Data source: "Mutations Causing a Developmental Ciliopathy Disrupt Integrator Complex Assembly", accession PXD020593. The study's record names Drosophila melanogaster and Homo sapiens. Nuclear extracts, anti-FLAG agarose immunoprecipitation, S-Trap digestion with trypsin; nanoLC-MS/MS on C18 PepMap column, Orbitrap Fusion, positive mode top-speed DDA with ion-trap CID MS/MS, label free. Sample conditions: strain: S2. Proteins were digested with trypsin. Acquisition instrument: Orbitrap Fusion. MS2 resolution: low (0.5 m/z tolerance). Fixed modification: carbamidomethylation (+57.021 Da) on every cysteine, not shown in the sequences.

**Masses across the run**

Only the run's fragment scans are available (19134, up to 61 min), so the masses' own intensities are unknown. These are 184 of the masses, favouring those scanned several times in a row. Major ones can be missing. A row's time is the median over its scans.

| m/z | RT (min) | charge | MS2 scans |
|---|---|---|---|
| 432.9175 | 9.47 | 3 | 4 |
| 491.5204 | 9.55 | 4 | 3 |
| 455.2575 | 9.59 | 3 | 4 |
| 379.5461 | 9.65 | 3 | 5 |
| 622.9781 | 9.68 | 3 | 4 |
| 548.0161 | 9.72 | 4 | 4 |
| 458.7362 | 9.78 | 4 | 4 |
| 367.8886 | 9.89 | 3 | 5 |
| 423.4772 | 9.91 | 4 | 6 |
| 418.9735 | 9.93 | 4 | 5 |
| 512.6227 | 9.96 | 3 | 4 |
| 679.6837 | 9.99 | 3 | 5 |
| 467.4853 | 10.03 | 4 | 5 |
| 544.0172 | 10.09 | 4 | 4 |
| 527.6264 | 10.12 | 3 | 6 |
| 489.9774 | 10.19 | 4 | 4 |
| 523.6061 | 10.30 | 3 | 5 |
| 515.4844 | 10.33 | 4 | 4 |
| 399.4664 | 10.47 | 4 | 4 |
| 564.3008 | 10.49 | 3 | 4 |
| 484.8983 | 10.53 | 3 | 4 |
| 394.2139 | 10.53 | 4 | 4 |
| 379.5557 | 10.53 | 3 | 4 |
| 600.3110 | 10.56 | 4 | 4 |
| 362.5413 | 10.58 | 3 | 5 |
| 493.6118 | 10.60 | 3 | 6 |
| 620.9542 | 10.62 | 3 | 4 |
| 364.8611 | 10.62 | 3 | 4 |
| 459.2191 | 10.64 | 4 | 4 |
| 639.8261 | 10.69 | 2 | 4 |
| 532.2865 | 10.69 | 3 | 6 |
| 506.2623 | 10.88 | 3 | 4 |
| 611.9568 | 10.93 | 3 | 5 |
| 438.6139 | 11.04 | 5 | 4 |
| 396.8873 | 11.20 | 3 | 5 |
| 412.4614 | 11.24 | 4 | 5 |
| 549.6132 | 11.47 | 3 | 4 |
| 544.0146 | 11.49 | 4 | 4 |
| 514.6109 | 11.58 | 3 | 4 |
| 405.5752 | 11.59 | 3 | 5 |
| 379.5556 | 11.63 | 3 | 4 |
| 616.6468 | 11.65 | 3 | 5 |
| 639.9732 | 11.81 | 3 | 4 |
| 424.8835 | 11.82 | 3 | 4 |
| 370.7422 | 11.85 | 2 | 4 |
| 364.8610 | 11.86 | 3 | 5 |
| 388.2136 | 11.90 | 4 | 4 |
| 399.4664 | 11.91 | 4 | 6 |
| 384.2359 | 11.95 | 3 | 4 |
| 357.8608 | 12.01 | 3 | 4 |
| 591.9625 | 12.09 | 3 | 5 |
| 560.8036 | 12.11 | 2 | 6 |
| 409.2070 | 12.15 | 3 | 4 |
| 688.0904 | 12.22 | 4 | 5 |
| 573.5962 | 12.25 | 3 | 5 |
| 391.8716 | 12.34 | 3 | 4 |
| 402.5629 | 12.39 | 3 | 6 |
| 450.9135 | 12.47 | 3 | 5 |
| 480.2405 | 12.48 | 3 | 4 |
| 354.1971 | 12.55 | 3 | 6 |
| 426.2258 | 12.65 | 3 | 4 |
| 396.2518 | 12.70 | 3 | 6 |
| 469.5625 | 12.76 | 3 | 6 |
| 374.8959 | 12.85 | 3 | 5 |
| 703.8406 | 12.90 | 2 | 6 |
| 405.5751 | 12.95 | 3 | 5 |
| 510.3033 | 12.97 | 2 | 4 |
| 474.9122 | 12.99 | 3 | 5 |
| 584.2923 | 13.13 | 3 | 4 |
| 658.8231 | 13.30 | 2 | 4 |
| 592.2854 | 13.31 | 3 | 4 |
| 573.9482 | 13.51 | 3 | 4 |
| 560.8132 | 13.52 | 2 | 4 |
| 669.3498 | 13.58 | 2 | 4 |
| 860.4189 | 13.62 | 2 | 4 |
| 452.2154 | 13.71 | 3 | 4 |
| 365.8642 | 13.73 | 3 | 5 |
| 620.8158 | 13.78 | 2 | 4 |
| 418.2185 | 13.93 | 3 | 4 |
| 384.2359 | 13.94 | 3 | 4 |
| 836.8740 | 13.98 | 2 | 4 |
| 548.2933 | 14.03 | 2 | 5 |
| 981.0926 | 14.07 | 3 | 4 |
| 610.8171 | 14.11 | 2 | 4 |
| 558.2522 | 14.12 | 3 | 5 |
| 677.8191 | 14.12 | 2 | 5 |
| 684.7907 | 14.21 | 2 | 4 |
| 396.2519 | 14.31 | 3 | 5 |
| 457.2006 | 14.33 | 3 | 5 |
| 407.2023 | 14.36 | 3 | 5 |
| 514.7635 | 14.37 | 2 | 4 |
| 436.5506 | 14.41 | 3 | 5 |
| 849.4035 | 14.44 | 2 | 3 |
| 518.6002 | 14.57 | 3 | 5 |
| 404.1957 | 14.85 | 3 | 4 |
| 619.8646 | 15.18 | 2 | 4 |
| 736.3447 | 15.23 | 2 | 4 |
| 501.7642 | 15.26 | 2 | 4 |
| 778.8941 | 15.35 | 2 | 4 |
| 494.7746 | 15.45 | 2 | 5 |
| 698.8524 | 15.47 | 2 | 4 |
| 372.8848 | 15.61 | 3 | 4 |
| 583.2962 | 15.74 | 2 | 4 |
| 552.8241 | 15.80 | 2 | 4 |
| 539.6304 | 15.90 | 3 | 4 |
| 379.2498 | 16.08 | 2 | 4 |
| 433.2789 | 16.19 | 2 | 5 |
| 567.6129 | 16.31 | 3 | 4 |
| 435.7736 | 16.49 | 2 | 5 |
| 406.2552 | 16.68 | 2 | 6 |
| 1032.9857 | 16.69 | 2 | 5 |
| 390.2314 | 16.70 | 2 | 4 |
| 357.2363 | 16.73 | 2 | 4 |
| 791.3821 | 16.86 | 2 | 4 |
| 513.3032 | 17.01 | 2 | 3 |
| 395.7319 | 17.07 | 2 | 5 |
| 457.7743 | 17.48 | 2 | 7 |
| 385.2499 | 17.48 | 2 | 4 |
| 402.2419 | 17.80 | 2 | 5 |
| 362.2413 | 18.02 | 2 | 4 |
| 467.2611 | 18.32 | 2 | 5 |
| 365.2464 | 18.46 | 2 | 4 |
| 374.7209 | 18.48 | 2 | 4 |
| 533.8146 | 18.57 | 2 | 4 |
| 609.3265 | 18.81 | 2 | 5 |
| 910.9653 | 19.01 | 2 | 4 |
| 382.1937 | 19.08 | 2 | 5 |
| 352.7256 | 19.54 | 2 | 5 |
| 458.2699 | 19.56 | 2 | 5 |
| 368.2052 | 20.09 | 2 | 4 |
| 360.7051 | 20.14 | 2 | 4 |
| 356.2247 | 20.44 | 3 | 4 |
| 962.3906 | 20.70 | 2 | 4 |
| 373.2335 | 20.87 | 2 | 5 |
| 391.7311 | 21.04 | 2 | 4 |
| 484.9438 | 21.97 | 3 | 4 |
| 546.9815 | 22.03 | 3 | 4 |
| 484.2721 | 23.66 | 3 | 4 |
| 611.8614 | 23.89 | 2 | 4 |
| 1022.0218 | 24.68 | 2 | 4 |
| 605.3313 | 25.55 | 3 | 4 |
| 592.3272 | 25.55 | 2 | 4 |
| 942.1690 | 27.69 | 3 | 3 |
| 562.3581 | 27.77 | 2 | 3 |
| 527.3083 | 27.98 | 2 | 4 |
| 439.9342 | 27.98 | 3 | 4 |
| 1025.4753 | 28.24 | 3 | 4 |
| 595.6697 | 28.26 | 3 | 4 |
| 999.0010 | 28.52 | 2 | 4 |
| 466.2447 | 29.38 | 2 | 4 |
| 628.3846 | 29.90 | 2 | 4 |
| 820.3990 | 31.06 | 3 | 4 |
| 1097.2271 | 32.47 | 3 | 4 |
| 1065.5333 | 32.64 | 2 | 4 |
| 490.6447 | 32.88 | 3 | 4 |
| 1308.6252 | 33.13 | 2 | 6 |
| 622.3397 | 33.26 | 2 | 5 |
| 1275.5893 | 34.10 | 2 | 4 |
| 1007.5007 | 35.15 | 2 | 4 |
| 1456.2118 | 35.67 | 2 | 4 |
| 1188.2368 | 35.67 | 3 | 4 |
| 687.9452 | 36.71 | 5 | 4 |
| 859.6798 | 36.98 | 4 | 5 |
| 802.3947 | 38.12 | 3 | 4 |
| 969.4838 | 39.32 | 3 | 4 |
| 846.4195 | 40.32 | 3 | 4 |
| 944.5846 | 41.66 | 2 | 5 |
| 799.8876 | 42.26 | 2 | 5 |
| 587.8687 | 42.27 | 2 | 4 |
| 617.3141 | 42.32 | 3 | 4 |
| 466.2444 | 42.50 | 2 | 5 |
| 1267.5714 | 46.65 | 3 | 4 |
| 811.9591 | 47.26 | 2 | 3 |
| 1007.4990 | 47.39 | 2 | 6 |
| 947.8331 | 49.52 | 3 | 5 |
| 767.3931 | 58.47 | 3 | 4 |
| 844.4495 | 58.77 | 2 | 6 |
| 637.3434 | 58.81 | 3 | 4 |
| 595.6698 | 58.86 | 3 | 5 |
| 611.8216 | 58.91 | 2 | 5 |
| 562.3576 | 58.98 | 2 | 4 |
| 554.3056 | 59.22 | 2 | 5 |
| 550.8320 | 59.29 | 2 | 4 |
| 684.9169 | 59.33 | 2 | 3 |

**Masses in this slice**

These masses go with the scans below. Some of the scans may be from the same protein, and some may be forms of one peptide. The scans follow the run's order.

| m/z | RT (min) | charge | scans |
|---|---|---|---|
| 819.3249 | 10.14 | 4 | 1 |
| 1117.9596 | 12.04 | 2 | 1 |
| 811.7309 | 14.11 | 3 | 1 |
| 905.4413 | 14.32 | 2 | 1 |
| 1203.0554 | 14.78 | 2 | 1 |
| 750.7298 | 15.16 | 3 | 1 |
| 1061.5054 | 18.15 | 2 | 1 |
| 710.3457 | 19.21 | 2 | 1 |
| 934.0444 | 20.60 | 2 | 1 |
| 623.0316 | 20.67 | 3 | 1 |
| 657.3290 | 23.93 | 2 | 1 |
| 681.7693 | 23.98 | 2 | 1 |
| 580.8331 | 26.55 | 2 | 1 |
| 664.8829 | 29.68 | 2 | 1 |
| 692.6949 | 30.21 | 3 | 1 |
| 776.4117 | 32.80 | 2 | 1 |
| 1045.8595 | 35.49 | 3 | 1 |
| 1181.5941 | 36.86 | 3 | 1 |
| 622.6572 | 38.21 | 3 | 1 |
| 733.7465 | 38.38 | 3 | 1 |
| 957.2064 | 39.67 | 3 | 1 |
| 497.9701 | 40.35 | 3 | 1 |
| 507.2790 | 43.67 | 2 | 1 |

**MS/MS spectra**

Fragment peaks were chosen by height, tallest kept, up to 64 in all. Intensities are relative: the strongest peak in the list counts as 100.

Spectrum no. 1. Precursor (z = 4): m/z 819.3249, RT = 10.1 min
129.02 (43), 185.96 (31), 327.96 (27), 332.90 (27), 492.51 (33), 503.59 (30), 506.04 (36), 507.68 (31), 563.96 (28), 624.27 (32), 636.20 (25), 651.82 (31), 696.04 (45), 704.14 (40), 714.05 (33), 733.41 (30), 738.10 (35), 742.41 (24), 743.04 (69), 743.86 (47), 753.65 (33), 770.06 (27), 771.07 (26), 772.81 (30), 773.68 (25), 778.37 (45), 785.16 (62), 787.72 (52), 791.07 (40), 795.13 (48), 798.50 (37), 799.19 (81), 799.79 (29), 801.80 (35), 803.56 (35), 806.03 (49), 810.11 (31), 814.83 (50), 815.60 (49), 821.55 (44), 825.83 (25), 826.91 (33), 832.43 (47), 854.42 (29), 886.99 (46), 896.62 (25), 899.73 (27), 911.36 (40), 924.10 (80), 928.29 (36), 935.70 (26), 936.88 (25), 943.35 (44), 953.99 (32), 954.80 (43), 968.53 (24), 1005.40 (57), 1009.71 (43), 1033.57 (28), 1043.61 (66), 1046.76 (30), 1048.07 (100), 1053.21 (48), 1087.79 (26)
Peptide: unidentified

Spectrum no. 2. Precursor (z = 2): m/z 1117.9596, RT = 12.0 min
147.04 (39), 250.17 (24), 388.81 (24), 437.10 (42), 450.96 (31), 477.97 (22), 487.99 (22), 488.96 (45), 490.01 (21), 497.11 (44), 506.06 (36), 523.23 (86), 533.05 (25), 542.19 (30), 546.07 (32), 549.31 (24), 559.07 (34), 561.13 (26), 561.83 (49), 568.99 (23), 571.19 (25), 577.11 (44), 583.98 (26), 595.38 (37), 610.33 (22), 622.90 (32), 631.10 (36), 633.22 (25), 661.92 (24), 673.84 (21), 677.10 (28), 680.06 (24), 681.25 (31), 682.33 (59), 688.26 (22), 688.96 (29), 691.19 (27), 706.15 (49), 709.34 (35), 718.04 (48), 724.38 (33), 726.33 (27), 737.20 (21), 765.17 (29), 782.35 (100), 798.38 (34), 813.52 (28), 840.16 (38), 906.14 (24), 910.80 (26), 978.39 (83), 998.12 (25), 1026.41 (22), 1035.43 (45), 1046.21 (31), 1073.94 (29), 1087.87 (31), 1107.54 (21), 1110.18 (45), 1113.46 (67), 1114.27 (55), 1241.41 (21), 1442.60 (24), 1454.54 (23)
Peptide: SGCSNAESNSQSEDTSANYVK
Confidence in the match: 99%
From: Polycomb protein PHO (pho, Q8ST83)
Annotated peaks:
ion	m/z
y1	147.04
b5-H2O	487.99
b5	506.06
y4	523.23
b6-H2O	559.07
b6	577.11
y6	681.25
b7-H2O	688.26
b7	706.15
a8	765.17
y7	782.35
y9	1026.41
y19++	1046.21
y10	1113.46
y10 isotope	1114.27
y11	1241.41
y13	1442.60

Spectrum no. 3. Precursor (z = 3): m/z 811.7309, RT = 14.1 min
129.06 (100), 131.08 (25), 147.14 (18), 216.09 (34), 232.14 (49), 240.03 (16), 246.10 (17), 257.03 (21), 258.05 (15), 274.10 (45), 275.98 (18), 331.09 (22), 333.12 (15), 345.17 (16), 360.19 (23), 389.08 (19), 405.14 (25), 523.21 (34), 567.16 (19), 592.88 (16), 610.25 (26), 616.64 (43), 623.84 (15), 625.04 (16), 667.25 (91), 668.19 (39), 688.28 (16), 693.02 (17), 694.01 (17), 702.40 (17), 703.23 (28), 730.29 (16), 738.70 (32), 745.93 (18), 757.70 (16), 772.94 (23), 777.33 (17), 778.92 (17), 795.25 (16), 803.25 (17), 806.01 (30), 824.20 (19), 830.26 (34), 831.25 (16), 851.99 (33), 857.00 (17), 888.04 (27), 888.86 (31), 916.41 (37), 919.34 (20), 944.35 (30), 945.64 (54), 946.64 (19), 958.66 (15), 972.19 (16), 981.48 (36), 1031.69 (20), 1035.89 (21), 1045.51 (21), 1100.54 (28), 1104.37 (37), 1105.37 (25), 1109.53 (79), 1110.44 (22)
Peptide: SKEEQELIYEHQESLEKGEK
Confidence in the match: 99%
From: GEO12024p1 (Dmel\CG15019, Q9VZC8)
Annotated peaks:
ion	m/z
y1-H2O	129.06
y1	147.14
b2	216.09
y2	275.98
y3	333.12
b3	345.17
y10++	592.88
y6 or a6	703.23
y12++	738.70
y13++	795.25
parent-H2O+++	806.01
y14++	851.99
b14-H2O++	857.00
y15++	916.41
y8	919.34
y17++	1045.51
y18++	1109.53

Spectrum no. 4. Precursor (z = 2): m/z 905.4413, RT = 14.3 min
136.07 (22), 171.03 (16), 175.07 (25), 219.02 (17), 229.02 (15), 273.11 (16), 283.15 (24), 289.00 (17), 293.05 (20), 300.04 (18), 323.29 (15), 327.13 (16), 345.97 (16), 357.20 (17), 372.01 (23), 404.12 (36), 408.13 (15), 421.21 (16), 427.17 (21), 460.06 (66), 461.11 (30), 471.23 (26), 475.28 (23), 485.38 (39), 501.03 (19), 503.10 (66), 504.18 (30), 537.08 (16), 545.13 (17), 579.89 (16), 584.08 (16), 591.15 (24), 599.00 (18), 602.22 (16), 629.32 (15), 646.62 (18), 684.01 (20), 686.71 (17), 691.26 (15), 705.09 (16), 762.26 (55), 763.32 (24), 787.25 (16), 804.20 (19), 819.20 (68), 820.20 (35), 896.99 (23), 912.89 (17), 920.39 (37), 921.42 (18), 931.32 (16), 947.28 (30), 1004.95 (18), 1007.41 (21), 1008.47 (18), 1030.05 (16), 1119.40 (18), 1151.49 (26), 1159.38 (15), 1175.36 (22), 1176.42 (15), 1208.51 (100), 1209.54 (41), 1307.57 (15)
Peptide: MSGQVVGGSSGTASTAGTVR
Confidence in the match: 99%
From: TATA box-binding protein-like 1 (Trf2, Q07DP5)
Annotated peaks:
ion	m/z
y1	175.07
b2	219.02
b4	404.12
b5 or y5	503.10
b6	602.22
y7	691.26
y8	762.26
y8 isotope	763.32
y10	920.39
y10 isotope	921.42
b11	947.28
y11	1007.41
b13	1119.40
y13	1151.49
y14	1208.51
y14 isotope	1209.54
y15	1307.57

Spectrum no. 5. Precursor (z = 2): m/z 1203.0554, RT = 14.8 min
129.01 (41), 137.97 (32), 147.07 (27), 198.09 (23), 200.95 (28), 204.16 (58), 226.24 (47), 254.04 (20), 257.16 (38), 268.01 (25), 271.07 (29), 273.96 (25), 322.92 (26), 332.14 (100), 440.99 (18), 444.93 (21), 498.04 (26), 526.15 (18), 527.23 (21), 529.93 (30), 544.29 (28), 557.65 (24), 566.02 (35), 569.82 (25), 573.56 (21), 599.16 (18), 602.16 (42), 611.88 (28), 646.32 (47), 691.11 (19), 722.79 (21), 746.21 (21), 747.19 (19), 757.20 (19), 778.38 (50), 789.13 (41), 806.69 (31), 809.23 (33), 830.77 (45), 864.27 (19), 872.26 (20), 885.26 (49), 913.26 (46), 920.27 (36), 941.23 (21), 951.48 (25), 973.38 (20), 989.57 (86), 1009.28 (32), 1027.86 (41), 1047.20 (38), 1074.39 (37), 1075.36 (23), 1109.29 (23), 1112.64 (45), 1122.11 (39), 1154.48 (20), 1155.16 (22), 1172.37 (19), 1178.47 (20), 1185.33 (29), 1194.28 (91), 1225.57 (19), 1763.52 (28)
Peptide: EAIDDVNKNESETNVTNAEGGAK
Confidence in the match: 90%
From: LD07162p (vig, Q9V426)
Annotated peaks:
ion	m/z
y1-H2O	129.01
y1	147.07
b2	200.95
y3-H2O	257.16
y4	332.14
b5-H2O	526.15
b5	544.29
y7	646.32
b7	757.20
b8	885.26
parent-H2O++	1194.28

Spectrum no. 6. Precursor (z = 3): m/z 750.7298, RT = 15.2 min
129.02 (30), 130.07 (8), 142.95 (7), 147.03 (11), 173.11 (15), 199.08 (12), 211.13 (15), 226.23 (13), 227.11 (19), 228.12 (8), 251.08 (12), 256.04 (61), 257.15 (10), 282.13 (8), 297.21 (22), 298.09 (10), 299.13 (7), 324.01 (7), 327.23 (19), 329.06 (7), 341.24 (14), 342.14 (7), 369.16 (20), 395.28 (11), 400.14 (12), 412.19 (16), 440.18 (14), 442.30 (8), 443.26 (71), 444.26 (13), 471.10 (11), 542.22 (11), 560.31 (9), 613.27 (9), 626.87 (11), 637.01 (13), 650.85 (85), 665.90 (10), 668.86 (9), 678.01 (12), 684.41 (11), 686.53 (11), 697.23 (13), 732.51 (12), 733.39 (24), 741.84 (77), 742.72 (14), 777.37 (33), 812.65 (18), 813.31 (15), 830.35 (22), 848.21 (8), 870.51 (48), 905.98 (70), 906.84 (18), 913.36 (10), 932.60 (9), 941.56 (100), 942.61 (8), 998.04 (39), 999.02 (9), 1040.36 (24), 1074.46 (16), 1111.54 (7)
Peptide: AALLAADAAPKDNDGGDAAVPAKK
Confidence in the match: 99%
From: Ribosomal L1 domain-containing protein CG13096 (CG13096, Q9VLK2)
Annotated peaks:
ion	m/z
b2	142.95
y1	147.03
b3	256.04
y3-NH3	329.06
b4	369.16
y8++	400.14
a5	412.19
b5	440.18
y4	443.26
y4 isotope	444.26
y5	542.22
y6	613.27
y21+++	665.90
y7	684.41
b8	697.23
y15++	741.84
y16++	777.37
y17++	813.31
y18++	870.51
y19++	905.98
y10	913.36
y20++	941.56
y21++	998.04

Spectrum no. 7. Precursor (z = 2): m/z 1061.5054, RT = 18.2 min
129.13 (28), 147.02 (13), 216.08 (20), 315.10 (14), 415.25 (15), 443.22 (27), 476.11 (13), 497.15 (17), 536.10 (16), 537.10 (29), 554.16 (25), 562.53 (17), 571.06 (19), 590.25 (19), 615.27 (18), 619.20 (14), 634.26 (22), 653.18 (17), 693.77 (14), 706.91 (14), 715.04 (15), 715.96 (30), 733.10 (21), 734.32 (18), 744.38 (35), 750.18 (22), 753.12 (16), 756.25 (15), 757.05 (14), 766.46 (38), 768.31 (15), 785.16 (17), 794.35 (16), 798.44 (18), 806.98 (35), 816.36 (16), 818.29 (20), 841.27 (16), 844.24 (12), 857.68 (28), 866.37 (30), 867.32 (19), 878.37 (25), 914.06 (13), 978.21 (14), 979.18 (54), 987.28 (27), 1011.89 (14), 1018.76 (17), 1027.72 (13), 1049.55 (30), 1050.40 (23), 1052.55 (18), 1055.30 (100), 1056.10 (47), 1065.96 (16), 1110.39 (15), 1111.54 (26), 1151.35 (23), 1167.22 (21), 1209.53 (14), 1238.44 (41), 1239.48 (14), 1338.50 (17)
Peptide: GEGNNVTLVSTATSTASNNER
Confidence in the match: 90%
From: THO complex subunit 2 (tho2, E2QCS8)
Annotated peaks:
ion	m/z
a3	216.08
b6-NH3	554.16
b6	571.06
y5	619.20
b8-NH3	768.31
b8	785.16
b9-H2O	866.37
y8	878.37
y9	979.18
parent-H2O++	1052.55
y11	1151.35
y12	1238.44
y12 isotope	1239.48

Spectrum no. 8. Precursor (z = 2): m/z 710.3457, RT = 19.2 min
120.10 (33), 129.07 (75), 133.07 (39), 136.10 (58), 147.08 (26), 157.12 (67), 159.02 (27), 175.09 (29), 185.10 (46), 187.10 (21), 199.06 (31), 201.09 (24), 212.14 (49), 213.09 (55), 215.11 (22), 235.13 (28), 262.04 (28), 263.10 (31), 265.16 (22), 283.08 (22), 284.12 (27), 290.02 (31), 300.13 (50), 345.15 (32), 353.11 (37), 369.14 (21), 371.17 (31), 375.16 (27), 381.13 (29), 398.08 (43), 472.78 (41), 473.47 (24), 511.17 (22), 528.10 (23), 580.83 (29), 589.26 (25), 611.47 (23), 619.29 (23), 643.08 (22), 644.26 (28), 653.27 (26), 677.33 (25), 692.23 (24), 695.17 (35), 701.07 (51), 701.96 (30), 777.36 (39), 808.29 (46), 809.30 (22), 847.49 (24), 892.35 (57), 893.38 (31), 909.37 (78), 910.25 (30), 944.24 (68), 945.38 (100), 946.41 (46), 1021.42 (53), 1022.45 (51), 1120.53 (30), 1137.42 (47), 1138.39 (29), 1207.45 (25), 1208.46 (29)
Peptide: NPADITLNEYNR
Confidence in the match: 99%
From: Transcription factor HNF-4 homolog (Hnf4, P49866)
Annotated peaks:
ion	m/z
immonium Y	136.10
y1-H2O	157.12
y1	175.09
b2	212.14
b3-H2O	265.16
b3	283.08
b4-NH3	381.13
b4	398.08
b5	511.17
y11-H2O++	644.26
y11++	653.27
y5	695.17
parent-H2O++	701.07
y6	808.29
y6 isotope	809.30
y7	909.37
y7 isotope	910.25
y8	1022.45
y9	1137.42
y9 isotope	1138.39
y10	1208.46

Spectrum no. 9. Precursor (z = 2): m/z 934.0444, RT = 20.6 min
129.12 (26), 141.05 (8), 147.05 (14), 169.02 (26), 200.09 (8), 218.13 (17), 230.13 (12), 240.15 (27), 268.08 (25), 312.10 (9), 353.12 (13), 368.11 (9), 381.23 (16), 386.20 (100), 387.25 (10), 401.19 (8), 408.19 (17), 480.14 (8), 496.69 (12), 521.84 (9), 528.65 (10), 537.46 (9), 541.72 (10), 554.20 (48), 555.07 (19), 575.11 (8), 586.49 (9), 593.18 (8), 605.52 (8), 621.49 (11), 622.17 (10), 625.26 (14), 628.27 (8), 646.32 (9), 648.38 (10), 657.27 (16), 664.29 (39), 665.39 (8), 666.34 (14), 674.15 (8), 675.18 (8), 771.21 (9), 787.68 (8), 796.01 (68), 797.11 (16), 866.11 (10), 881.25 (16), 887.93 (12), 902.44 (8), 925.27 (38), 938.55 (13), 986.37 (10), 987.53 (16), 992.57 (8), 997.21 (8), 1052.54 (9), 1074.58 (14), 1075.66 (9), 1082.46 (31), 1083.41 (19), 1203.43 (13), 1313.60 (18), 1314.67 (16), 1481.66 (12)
Peptide: RPLILAPPESPAAPAPAAK
Confidence in the match: 99%
From: Ribosomal L1 domain-containing protein CG13096 (CG13096, Q9VLK2)
Annotated peaks:
ion	m/z
a1 or y1-H2O	129.12
y1	147.05
y2-H2O	200.09
y2	218.13
y4-H2O	368.11
y4	386.20
y4 isotope	387.25
b4	480.14
y6	554.20
y6 isotope	555.07
b11++	586.49
y7	625.26
b6-H2O	646.32
b6	664.29
b6 isotope	665.39
parent-H2O++	925.27
b9	987.53
y11-NH3	992.57
b10	1074.58
b10 isotope	1075.66
y13	1203.43
b13	1313.60
b13 isotope	1314.67
b15	1481.66

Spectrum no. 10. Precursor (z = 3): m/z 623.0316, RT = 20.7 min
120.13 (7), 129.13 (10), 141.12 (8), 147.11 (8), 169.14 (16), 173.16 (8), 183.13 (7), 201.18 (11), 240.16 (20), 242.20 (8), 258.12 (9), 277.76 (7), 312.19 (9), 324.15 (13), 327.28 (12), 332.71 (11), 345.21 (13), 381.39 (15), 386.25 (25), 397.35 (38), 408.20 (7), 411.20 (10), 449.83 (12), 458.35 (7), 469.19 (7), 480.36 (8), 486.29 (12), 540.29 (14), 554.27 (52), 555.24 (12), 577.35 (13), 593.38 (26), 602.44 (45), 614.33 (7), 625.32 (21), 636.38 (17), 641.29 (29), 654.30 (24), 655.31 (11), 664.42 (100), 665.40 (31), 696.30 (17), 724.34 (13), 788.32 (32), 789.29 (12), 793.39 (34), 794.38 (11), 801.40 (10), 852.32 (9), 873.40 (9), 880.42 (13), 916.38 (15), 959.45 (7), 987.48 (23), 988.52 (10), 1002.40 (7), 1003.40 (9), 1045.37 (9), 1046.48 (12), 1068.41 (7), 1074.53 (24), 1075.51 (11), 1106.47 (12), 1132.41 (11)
The same neutral mass as scan 9, at another charge and at about the same time. Recurring here: scan 9's b4, b6, b9, b10, y1, y4, y6 and y7.
Peptide: RPLILAPPESPAAPAPAAK
Confidence in the match: 99%
From: Ribosomal L1 domain-containing protein CG13096 (CG13096, Q9VLK2)
Annotated peaks:
ion	m/z
a1 or y1-H2O	129.13
y1	147.11
y6++	277.76
b6++	332.71
b7++	381.39
y4	386.25
y9++	397.35
b4	480.36
y6	554.27
y6 isotope	555.24
b11-H2O++	577.35
b5	593.38
y13++	602.44
y7	625.32
a6	636.38
b6	664.42
b6 isotope	665.40
y8	696.30
y9	793.39
y9 isotope	794.38
y10	880.42
b9	987.48
b9 isotope	988.52
b10	1074.53
b10 isotope	1075.51
y12	1106.47

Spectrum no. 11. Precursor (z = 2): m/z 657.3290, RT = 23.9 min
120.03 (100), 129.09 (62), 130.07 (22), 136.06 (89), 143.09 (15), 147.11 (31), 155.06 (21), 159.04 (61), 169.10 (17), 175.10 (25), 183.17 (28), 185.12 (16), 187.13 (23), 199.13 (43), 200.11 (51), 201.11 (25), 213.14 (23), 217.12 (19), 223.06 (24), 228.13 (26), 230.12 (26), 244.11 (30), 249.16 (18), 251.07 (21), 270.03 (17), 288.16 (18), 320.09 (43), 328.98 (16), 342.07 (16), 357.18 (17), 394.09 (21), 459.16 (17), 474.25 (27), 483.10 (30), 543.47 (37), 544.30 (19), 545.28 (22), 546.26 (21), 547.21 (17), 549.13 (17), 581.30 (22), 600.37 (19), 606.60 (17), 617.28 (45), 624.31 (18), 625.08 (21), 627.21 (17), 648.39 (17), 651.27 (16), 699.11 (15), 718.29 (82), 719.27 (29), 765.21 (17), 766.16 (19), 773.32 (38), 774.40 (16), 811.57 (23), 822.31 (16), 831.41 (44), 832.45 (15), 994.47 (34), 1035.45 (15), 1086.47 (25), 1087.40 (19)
Peptide: DGFYITASGNIR
Confidence in the match: 99%
From: ATP-dependent RNA helicase DHX33 (ath, Q9VL25)
Annotated peaks:
ion	m/z
immonium F	120.03
immonium Y	136.06
b2-H2O	155.06
y1	175.10
y2	288.16
b3	320.09
y4	459.16
b4	483.10
y5	546.26
y6	617.28
parent-H2O++	648.39
y7	718.29
y7 isotope	719.27
y8	831.41
y8 isotope	832.45
y9	994.47

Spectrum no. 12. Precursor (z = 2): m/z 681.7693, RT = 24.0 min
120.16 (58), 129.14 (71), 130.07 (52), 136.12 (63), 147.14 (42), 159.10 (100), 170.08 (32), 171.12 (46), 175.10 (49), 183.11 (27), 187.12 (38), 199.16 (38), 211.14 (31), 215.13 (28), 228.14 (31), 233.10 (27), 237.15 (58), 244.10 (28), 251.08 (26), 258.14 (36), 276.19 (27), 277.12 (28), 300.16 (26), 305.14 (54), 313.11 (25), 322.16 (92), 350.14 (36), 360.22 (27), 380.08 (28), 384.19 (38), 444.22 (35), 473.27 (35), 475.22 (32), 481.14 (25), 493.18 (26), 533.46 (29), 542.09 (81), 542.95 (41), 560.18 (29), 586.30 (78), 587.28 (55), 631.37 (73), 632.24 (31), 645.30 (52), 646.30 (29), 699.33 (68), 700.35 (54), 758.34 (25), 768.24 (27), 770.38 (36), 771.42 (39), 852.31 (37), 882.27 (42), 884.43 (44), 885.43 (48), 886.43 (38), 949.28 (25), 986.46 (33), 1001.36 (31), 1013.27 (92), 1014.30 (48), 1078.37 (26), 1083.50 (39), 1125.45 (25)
Peptide: WYMNFDDDEK
Confidence in the match: 99%
From: AP complex subunit sigma (AP-2sigma, Q9VDC3)
Annotated peaks:
ion	m/z
immonium F	120.16
y1-H2O	129.14
immonium Y	136.12
y1	147.14
y2	276.19
a2	322.16
b2	350.14
b3	481.14
y6	768.24
y7	882.27
y8	1013.27
y8 isotope	1014.30

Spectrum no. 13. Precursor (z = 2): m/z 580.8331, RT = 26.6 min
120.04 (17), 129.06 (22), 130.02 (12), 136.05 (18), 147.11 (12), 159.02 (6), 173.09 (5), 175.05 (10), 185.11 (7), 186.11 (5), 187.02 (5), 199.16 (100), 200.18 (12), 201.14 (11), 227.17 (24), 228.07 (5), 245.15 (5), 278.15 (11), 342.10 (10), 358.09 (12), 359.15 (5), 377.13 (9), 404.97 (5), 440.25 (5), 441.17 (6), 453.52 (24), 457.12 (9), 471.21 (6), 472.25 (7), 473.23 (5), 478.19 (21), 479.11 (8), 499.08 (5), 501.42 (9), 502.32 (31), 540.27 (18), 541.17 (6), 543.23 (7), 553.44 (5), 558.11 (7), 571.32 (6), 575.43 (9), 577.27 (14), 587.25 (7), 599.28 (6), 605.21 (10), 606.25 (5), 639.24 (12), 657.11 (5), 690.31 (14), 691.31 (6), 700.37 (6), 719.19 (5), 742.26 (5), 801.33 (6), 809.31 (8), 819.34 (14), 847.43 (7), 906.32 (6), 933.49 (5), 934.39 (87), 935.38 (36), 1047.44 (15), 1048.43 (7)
Peptide: IIDELVTVMK
Confidence in the match: 99%
From: Transcription factor HNF-4 homolog (Hnf4, P49866)
Annotated peaks:
ion	m/z
y1-H2O	129.06
y1	147.11
a2	199.16
b2	227.17
y2	278.15
b3	342.10
y3	377.13
b4	471.21
y4	478.19
y4 isotope	479.11
y5	577.27
y6	690.31
y6 isotope	691.31
y7-H2O	801.33
y7	819.34
y8	934.39
y8 isotope	935.38
y9	1047.44
y9 isotope	1048.43

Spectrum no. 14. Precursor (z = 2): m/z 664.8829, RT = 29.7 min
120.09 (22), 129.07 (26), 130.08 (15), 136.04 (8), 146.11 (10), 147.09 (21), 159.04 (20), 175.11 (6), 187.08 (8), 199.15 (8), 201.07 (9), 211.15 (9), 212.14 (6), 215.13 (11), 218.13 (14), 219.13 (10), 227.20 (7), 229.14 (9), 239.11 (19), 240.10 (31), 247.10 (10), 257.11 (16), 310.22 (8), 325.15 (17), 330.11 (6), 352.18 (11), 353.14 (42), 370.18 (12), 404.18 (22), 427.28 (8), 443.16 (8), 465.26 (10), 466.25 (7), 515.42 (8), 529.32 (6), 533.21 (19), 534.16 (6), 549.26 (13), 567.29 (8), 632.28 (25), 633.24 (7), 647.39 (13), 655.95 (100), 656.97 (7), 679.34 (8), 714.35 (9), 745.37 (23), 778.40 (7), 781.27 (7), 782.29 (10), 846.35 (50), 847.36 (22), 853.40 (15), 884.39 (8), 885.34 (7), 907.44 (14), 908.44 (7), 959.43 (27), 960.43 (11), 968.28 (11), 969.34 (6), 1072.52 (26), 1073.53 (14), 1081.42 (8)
Peptide: QQLLTLVEWAK
Confidence in the match: 99%
From: Transcription factor HNF-4 homolog (Hnf4, P49866)
Annotated peaks:
ion	m/z
y1-H2O	129.07
y1	147.09
immonium W	159.04
y2-NH3	201.07
y2	218.13
a2	229.14
b2-H2O	239.11
b2-NH3	240.10
b2	257.11
b3-H2O	352.18
b3-NH3	353.14
b3	370.18
y3	404.18
b4-H2O	465.26
y4	533.21
y4 isotope	534.16
b5-NH3	567.29
y5	632.28
y5 isotope	633.24
parent-H2O++	655.95
b6-H2O	679.34
y6	745.37
b7-H2O	778.40
y7	846.35
y7 isotope	847.36
b8-H2O	907.44
y8	959.43
y8 isotope	960.43
y9	1072.52
y9 isotope	1073.53

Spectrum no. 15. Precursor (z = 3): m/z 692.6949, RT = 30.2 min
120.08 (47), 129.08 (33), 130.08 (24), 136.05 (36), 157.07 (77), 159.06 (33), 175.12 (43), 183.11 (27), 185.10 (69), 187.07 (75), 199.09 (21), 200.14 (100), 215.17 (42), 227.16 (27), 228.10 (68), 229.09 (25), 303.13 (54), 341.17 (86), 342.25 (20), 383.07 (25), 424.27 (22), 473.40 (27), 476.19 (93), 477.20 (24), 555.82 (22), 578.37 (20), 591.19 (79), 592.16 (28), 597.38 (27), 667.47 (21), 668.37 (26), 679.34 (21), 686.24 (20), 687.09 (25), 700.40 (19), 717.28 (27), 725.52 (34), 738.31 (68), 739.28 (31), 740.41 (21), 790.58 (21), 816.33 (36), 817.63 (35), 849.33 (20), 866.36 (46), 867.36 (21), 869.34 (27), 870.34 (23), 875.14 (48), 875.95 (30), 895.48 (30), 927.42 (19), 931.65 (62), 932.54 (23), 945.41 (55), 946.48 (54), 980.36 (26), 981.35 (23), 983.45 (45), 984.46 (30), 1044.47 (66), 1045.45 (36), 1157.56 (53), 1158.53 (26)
Peptide: ALITSHFVNLNQFDGMLR
Confidence in the match: 99%
From: Not1, isoform H (Not1, A0A0B4LEZ3)
Annotated peaks:
ion	m/z
immonium F	120.08
a2 or y1-H2O	157.07
y1	175.12
b2	185.10
y4	476.19
y4 isotope	477.20
y5	591.19
y5 isotope	592.16
y6	738.31
y6 isotope	739.28
y7-NH3	849.33
y7	866.36
y7 isotope	867.36
b8	869.34
y8	980.36
b9	983.45
b9 isotope	984.46

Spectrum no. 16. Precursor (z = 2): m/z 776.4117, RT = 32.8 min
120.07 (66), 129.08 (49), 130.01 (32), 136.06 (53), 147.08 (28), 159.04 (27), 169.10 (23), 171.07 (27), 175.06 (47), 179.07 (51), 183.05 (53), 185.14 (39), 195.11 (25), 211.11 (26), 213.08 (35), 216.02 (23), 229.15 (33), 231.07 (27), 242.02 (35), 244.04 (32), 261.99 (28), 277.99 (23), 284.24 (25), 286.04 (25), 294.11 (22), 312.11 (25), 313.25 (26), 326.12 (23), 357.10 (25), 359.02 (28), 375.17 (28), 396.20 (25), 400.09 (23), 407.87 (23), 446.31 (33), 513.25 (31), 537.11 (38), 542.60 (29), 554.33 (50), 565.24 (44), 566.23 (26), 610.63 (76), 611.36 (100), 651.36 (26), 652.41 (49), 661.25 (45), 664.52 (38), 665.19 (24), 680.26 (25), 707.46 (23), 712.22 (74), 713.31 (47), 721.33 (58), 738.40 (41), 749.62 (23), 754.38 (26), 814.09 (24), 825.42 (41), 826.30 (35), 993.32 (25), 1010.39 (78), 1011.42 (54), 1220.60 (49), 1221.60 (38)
Peptide: ETTPLGQIFGGYLR
Confidence in the match: 99%
From: Ubiquitin carboxyl-terminal hydrolase 36 (scny, Q9VRP5)
Annotated peaks:
ion	m/z
immonium F	120.07
immonium Y	136.06
y1	175.06
b2-H2O	213.08
b2	231.07
y5	565.24
y12++	661.25
y6	712.22
y7	825.42
y9	1010.39
y9 isotope	1011.42
y11	1220.60
y11 isotope	1221.60

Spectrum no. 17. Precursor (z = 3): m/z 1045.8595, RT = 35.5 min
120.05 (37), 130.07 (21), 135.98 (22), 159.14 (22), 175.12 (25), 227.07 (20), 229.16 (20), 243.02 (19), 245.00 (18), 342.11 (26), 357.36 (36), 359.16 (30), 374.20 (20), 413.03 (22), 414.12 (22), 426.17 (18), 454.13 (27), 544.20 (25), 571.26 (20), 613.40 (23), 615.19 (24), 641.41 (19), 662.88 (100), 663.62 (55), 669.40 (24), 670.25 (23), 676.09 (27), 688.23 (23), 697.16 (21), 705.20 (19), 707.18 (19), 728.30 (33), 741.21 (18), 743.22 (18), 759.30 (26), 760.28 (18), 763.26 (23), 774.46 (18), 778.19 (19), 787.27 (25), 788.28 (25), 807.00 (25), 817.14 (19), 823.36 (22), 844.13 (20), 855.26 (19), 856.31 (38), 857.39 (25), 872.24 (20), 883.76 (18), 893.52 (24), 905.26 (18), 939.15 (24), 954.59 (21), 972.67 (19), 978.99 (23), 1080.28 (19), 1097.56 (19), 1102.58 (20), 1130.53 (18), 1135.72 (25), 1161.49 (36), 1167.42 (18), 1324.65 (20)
Peptide: IDITGTSALPLYVSM(+15.99)CAPPEDVPYVVGPR at M+2
Confidence in the match: 85%
From: Ribosomal L1 domain-containing protein CG13096 (CG13096, Q9VLK2)
Annotated peaks:
ion	m/z
immonium Y	135.98
y1	175.12
b2	229.16
b3	342.11
y12++	662.88
b7	688.23
b8-H2O	741.21
b8	759.30
y14++	778.19
y7	787.27
b9	872.24
b17++	905.26
y10	1130.53
y12	1324.65

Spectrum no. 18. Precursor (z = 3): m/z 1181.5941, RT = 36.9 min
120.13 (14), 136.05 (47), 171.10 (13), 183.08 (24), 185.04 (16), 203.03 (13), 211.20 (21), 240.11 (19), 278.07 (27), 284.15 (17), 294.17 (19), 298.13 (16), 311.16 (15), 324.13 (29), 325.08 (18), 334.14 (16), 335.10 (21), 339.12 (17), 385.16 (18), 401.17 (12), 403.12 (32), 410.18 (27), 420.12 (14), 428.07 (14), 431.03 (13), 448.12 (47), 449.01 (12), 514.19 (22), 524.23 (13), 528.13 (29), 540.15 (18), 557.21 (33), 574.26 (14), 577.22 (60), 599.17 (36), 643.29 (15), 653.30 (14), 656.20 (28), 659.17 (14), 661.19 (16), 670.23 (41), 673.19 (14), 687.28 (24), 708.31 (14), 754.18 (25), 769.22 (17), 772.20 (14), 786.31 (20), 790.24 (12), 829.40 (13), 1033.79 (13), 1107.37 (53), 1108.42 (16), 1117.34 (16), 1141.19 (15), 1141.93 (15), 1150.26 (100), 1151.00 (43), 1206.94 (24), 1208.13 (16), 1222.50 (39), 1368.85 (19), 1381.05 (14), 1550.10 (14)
Peptide: TTLSFEEPILLPDSSSIELVNETAAMTINNHR
Confidence in the match: 90%
From: Polycomb protein PHO (pho, Q8ST83)
Annotated peaks:
ion	m/z
immonium F	120.13
b2-H2O	185.04
b2	203.03
y2-H2O	294.17
b3-H2O	298.13
b4-H2O	385.16
b4	403.12
y9++	514.19
y4	540.15
y5	653.30
y6	754.18
y21-H2O++	1141.19
y21++	1150.26
y22++	1206.94

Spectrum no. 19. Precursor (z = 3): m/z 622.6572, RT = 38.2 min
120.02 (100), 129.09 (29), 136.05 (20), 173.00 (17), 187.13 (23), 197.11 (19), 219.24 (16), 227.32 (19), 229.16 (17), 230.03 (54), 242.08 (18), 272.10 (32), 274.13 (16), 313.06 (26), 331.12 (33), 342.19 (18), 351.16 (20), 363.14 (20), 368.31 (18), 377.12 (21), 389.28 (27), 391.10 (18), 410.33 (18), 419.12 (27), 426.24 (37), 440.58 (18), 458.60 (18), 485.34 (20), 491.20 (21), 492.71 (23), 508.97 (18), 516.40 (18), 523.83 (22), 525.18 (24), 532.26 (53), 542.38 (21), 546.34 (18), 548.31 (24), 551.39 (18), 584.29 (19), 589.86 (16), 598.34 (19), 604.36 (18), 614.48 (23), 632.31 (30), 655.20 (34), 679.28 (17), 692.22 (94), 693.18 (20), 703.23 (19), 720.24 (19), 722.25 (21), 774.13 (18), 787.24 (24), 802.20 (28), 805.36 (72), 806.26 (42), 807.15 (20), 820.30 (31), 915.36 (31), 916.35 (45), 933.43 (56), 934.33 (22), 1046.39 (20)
Peptide: NDTITQFLQLCLFPR
Confidence in the match: 99%
From: THO complex subunit 2 (tho2, E2QCS8)
Annotated peaks:
ion	m/z
immonium F	120.02
b2	230.03
y2	272.10
b3-H2O	313.06
b3	331.12
y3	419.12
y8++	523.83
y4	532.26
b6-H2O	655.20
y5	692.22
y5 isotope	693.18
y6	805.36
y6 isotope	806.26
b7	820.30
b8-H2O	915.36
y7 or b8	933.43
y8	1046.39

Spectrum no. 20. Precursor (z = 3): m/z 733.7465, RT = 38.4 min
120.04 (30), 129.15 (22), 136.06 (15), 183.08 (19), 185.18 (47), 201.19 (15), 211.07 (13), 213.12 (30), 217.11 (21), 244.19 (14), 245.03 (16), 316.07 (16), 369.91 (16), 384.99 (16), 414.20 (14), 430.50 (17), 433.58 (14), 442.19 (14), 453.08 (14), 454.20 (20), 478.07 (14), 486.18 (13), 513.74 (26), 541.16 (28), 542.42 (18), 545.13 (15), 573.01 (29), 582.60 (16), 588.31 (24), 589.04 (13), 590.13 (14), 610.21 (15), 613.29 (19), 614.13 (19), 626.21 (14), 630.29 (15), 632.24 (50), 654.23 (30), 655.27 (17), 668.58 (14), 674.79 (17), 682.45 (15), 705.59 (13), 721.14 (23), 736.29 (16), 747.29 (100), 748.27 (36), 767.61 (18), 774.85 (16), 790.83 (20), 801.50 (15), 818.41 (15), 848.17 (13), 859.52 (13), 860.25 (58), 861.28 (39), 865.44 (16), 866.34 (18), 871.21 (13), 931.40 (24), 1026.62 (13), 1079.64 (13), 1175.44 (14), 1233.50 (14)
Peptide: VLASGLLLVTGPFALN(+0.98)SCPLR
Confidence in the match: 99%
From: Large ribosomal subunit protein eL6 (RpL6, Q9V9W3)
Annotated peaks:
ion	m/z
immonium F	120.04
a2	185.18
b2	213.12
y3	384.99
b6	541.16
y4	545.13
y10++	588.31
y5	632.24
b7	654.23
y6	747.29
y6 isotope	748.27
b8	767.61
y7	860.25
y7 isotope	861.28
b9	866.34
y8	931.40
y10	1175.44

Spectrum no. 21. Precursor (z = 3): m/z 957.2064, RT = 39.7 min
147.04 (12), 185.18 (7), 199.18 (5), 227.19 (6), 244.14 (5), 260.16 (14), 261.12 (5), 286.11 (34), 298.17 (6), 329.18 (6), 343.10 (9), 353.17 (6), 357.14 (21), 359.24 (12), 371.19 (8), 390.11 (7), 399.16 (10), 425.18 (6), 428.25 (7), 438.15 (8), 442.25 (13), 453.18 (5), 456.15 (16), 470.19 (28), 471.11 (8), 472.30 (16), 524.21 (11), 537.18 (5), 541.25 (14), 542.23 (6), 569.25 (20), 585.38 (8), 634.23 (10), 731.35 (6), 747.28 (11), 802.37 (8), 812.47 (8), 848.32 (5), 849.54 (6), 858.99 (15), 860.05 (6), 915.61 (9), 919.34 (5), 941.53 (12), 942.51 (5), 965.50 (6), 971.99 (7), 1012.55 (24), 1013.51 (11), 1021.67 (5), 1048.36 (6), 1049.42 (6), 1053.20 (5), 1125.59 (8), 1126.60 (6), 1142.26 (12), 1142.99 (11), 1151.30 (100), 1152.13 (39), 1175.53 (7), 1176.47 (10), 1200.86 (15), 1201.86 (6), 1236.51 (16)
Peptide: GDLIAVPVGNHEITAEQLAENILLVIK
Confidence in the match: 99%
From: Ribosomal L1 domain-containing protein CG13096 (CG13096, Q9VLK2)
Annotated peaks:
ion	m/z
y1	147.04
y2	260.16
b3	286.11
y3	359.24
a4	371.19
b4	399.16
a5	442.25
b5	470.19
b5 isotope	471.11
y4	472.30
a6	541.25
b6	569.25
y5	585.38
y7	812.47
b10-NH3	919.34
y8	941.53
y8 isotope	942.51
y9	1012.55
y9 isotope	1013.51
y19++	1053.20
y10	1125.59
y10 isotope	1126.60
y21-H2O++	1142.26
b22++	1142.99
y21++	1151.30
y22++	1200.86
y23++	1236.51

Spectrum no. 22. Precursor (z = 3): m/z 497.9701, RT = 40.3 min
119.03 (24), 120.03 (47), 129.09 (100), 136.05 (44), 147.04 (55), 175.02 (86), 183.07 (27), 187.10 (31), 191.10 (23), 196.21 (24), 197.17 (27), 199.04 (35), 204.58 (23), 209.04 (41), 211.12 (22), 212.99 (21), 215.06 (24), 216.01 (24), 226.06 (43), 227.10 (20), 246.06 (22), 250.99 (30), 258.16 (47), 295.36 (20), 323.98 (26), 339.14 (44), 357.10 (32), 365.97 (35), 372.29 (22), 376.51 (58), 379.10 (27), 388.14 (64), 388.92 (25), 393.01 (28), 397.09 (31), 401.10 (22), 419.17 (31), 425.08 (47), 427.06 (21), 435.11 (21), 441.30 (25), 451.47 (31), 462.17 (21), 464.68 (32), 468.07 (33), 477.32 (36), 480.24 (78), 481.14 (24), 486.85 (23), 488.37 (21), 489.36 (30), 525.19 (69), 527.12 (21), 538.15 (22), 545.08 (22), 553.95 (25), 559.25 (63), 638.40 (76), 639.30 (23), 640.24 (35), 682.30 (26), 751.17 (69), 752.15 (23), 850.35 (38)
Peptide: unknown

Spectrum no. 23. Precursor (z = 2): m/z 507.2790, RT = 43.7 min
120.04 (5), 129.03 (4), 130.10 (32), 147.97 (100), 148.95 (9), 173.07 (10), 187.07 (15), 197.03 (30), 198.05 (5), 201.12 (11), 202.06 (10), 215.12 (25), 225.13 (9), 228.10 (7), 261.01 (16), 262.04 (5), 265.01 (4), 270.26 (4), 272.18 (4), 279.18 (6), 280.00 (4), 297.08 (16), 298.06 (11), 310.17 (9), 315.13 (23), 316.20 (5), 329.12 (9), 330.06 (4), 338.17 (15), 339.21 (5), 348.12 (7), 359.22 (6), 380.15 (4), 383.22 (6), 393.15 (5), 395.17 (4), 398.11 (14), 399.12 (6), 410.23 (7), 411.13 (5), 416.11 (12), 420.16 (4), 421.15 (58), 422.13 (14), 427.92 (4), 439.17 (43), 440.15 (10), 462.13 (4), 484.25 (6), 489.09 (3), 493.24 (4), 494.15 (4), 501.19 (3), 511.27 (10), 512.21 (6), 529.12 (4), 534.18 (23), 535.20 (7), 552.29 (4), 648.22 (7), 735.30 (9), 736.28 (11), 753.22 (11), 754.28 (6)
Peptide: (-17.03)-QLLTLNSLE
Confidence in the match: 99%
From: AP complex subunit sigma (AP-2sigma, Q9VDC3)
Annotated peaks:
ion	m/z
y1	147.97
a2	197.03
b2	225.13
y2	261.01
a3	310.17
b3	338.17
y3	348.12
b4-H2O	421.15
b4	439.17
b4 isotope	440.15
y4	462.13
b5-H2O	534.18
b5	552.29
b6-H2O	648.22
b7-H2O	735.30
b7-NH3	736.28
b7	753.22
b7 isotope	754.28

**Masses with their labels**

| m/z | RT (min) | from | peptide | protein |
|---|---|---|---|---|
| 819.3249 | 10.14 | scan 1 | unassigned | - |
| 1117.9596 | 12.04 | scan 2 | SGCSNAESNSQSEDTSANYVK | pho |
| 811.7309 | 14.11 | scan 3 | SKEEQELIYEHQESLEKGEK | GEO12024p1 (Q9VZC8) |
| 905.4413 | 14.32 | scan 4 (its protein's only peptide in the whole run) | MSGQVVGGSSGTASTAGTVR | Trf2 (rests on one peptide) |
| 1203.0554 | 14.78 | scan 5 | EAIDDVNKNESETNVTNAEGGAK | vig |
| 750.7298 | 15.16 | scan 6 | AALLAADAAPKDNDGGDAAVPAKK | CG13096 |
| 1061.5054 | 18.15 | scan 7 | GEGNNVTLVSTATSTASNNER | tho2 |
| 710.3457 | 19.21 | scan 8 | NPADITLNEYNR | Hnf4 |
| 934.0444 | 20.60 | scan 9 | RPLILAPPESPAAPAPAAK | CG13096 |
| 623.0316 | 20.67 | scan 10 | RPLILAPPESPAAPAPAAK | CG13096 |
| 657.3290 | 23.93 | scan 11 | DGFYITASGNIR | ath |
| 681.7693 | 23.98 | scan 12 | WYMNFDDDEK | AP-2sigma |
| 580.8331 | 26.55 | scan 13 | IIDELVTVMK | Hnf4 |
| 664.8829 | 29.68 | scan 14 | QQLLTLVEWAK | Hnf4 |
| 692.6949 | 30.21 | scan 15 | ALITSHFVNLNQFDGMLR | Not1 |
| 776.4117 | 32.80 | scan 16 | ETTPLGQIFGGYLR | scny |
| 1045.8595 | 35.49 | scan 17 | IDITGTSALPLYVSM(+15.99)CAPPEDVPYVVGPR at M+2 | CG13096 |
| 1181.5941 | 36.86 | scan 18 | TTLSFEEPILLPDSSSIELVNETAAMTINNHR | pho |
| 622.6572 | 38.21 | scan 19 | NDTITQFLQLCLFPR | tho2 |
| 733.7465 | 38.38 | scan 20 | VLASGLLLVTGPFALN(+0.98)SCPLR | RpL6 |
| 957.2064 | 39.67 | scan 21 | GDLIAVPVGNHEITAEQLAENILLVIK | CG13096 |
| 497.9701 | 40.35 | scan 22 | unassigned | - |
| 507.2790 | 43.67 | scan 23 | (-17.03)-QLLTLNSLE | AP-2sigma |

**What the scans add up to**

- Scans 2 and 18: 2 peptides of Polycomb protein PHO (pho, Q8ST83). These scans cover residues 257-288 and 481-501 of its 520 residues.
- Scans 6, 9, 10, 17 and 21: 4 peptides of Ribosomal L1 domain-containing protein CG13096 (CG13096, Q9VLK2). These scans cover residues 80-98, 454-480, 500-528 and 573-596 of its 681 residues.
- Scans 7 and 19: 2 peptides of THO complex subunit 2 (tho2, E2QCS8). These scans cover residues 1039-1053 and 1329-1349 of its 1642 residues.
- Scans 8, 13 and 14: 3 peptides of Transcription factor HNF-4 homolog (Hnf4, P49866). These scans cover residues 281-291, 361-370 and 647-658 of its 704 residues.
- Scans 12 and 23: 2 peptides of AP complex subunit sigma (AP-2sigma, Q9VDC3). These scans cover residues 19-28 and 134-142 of its 142 residues.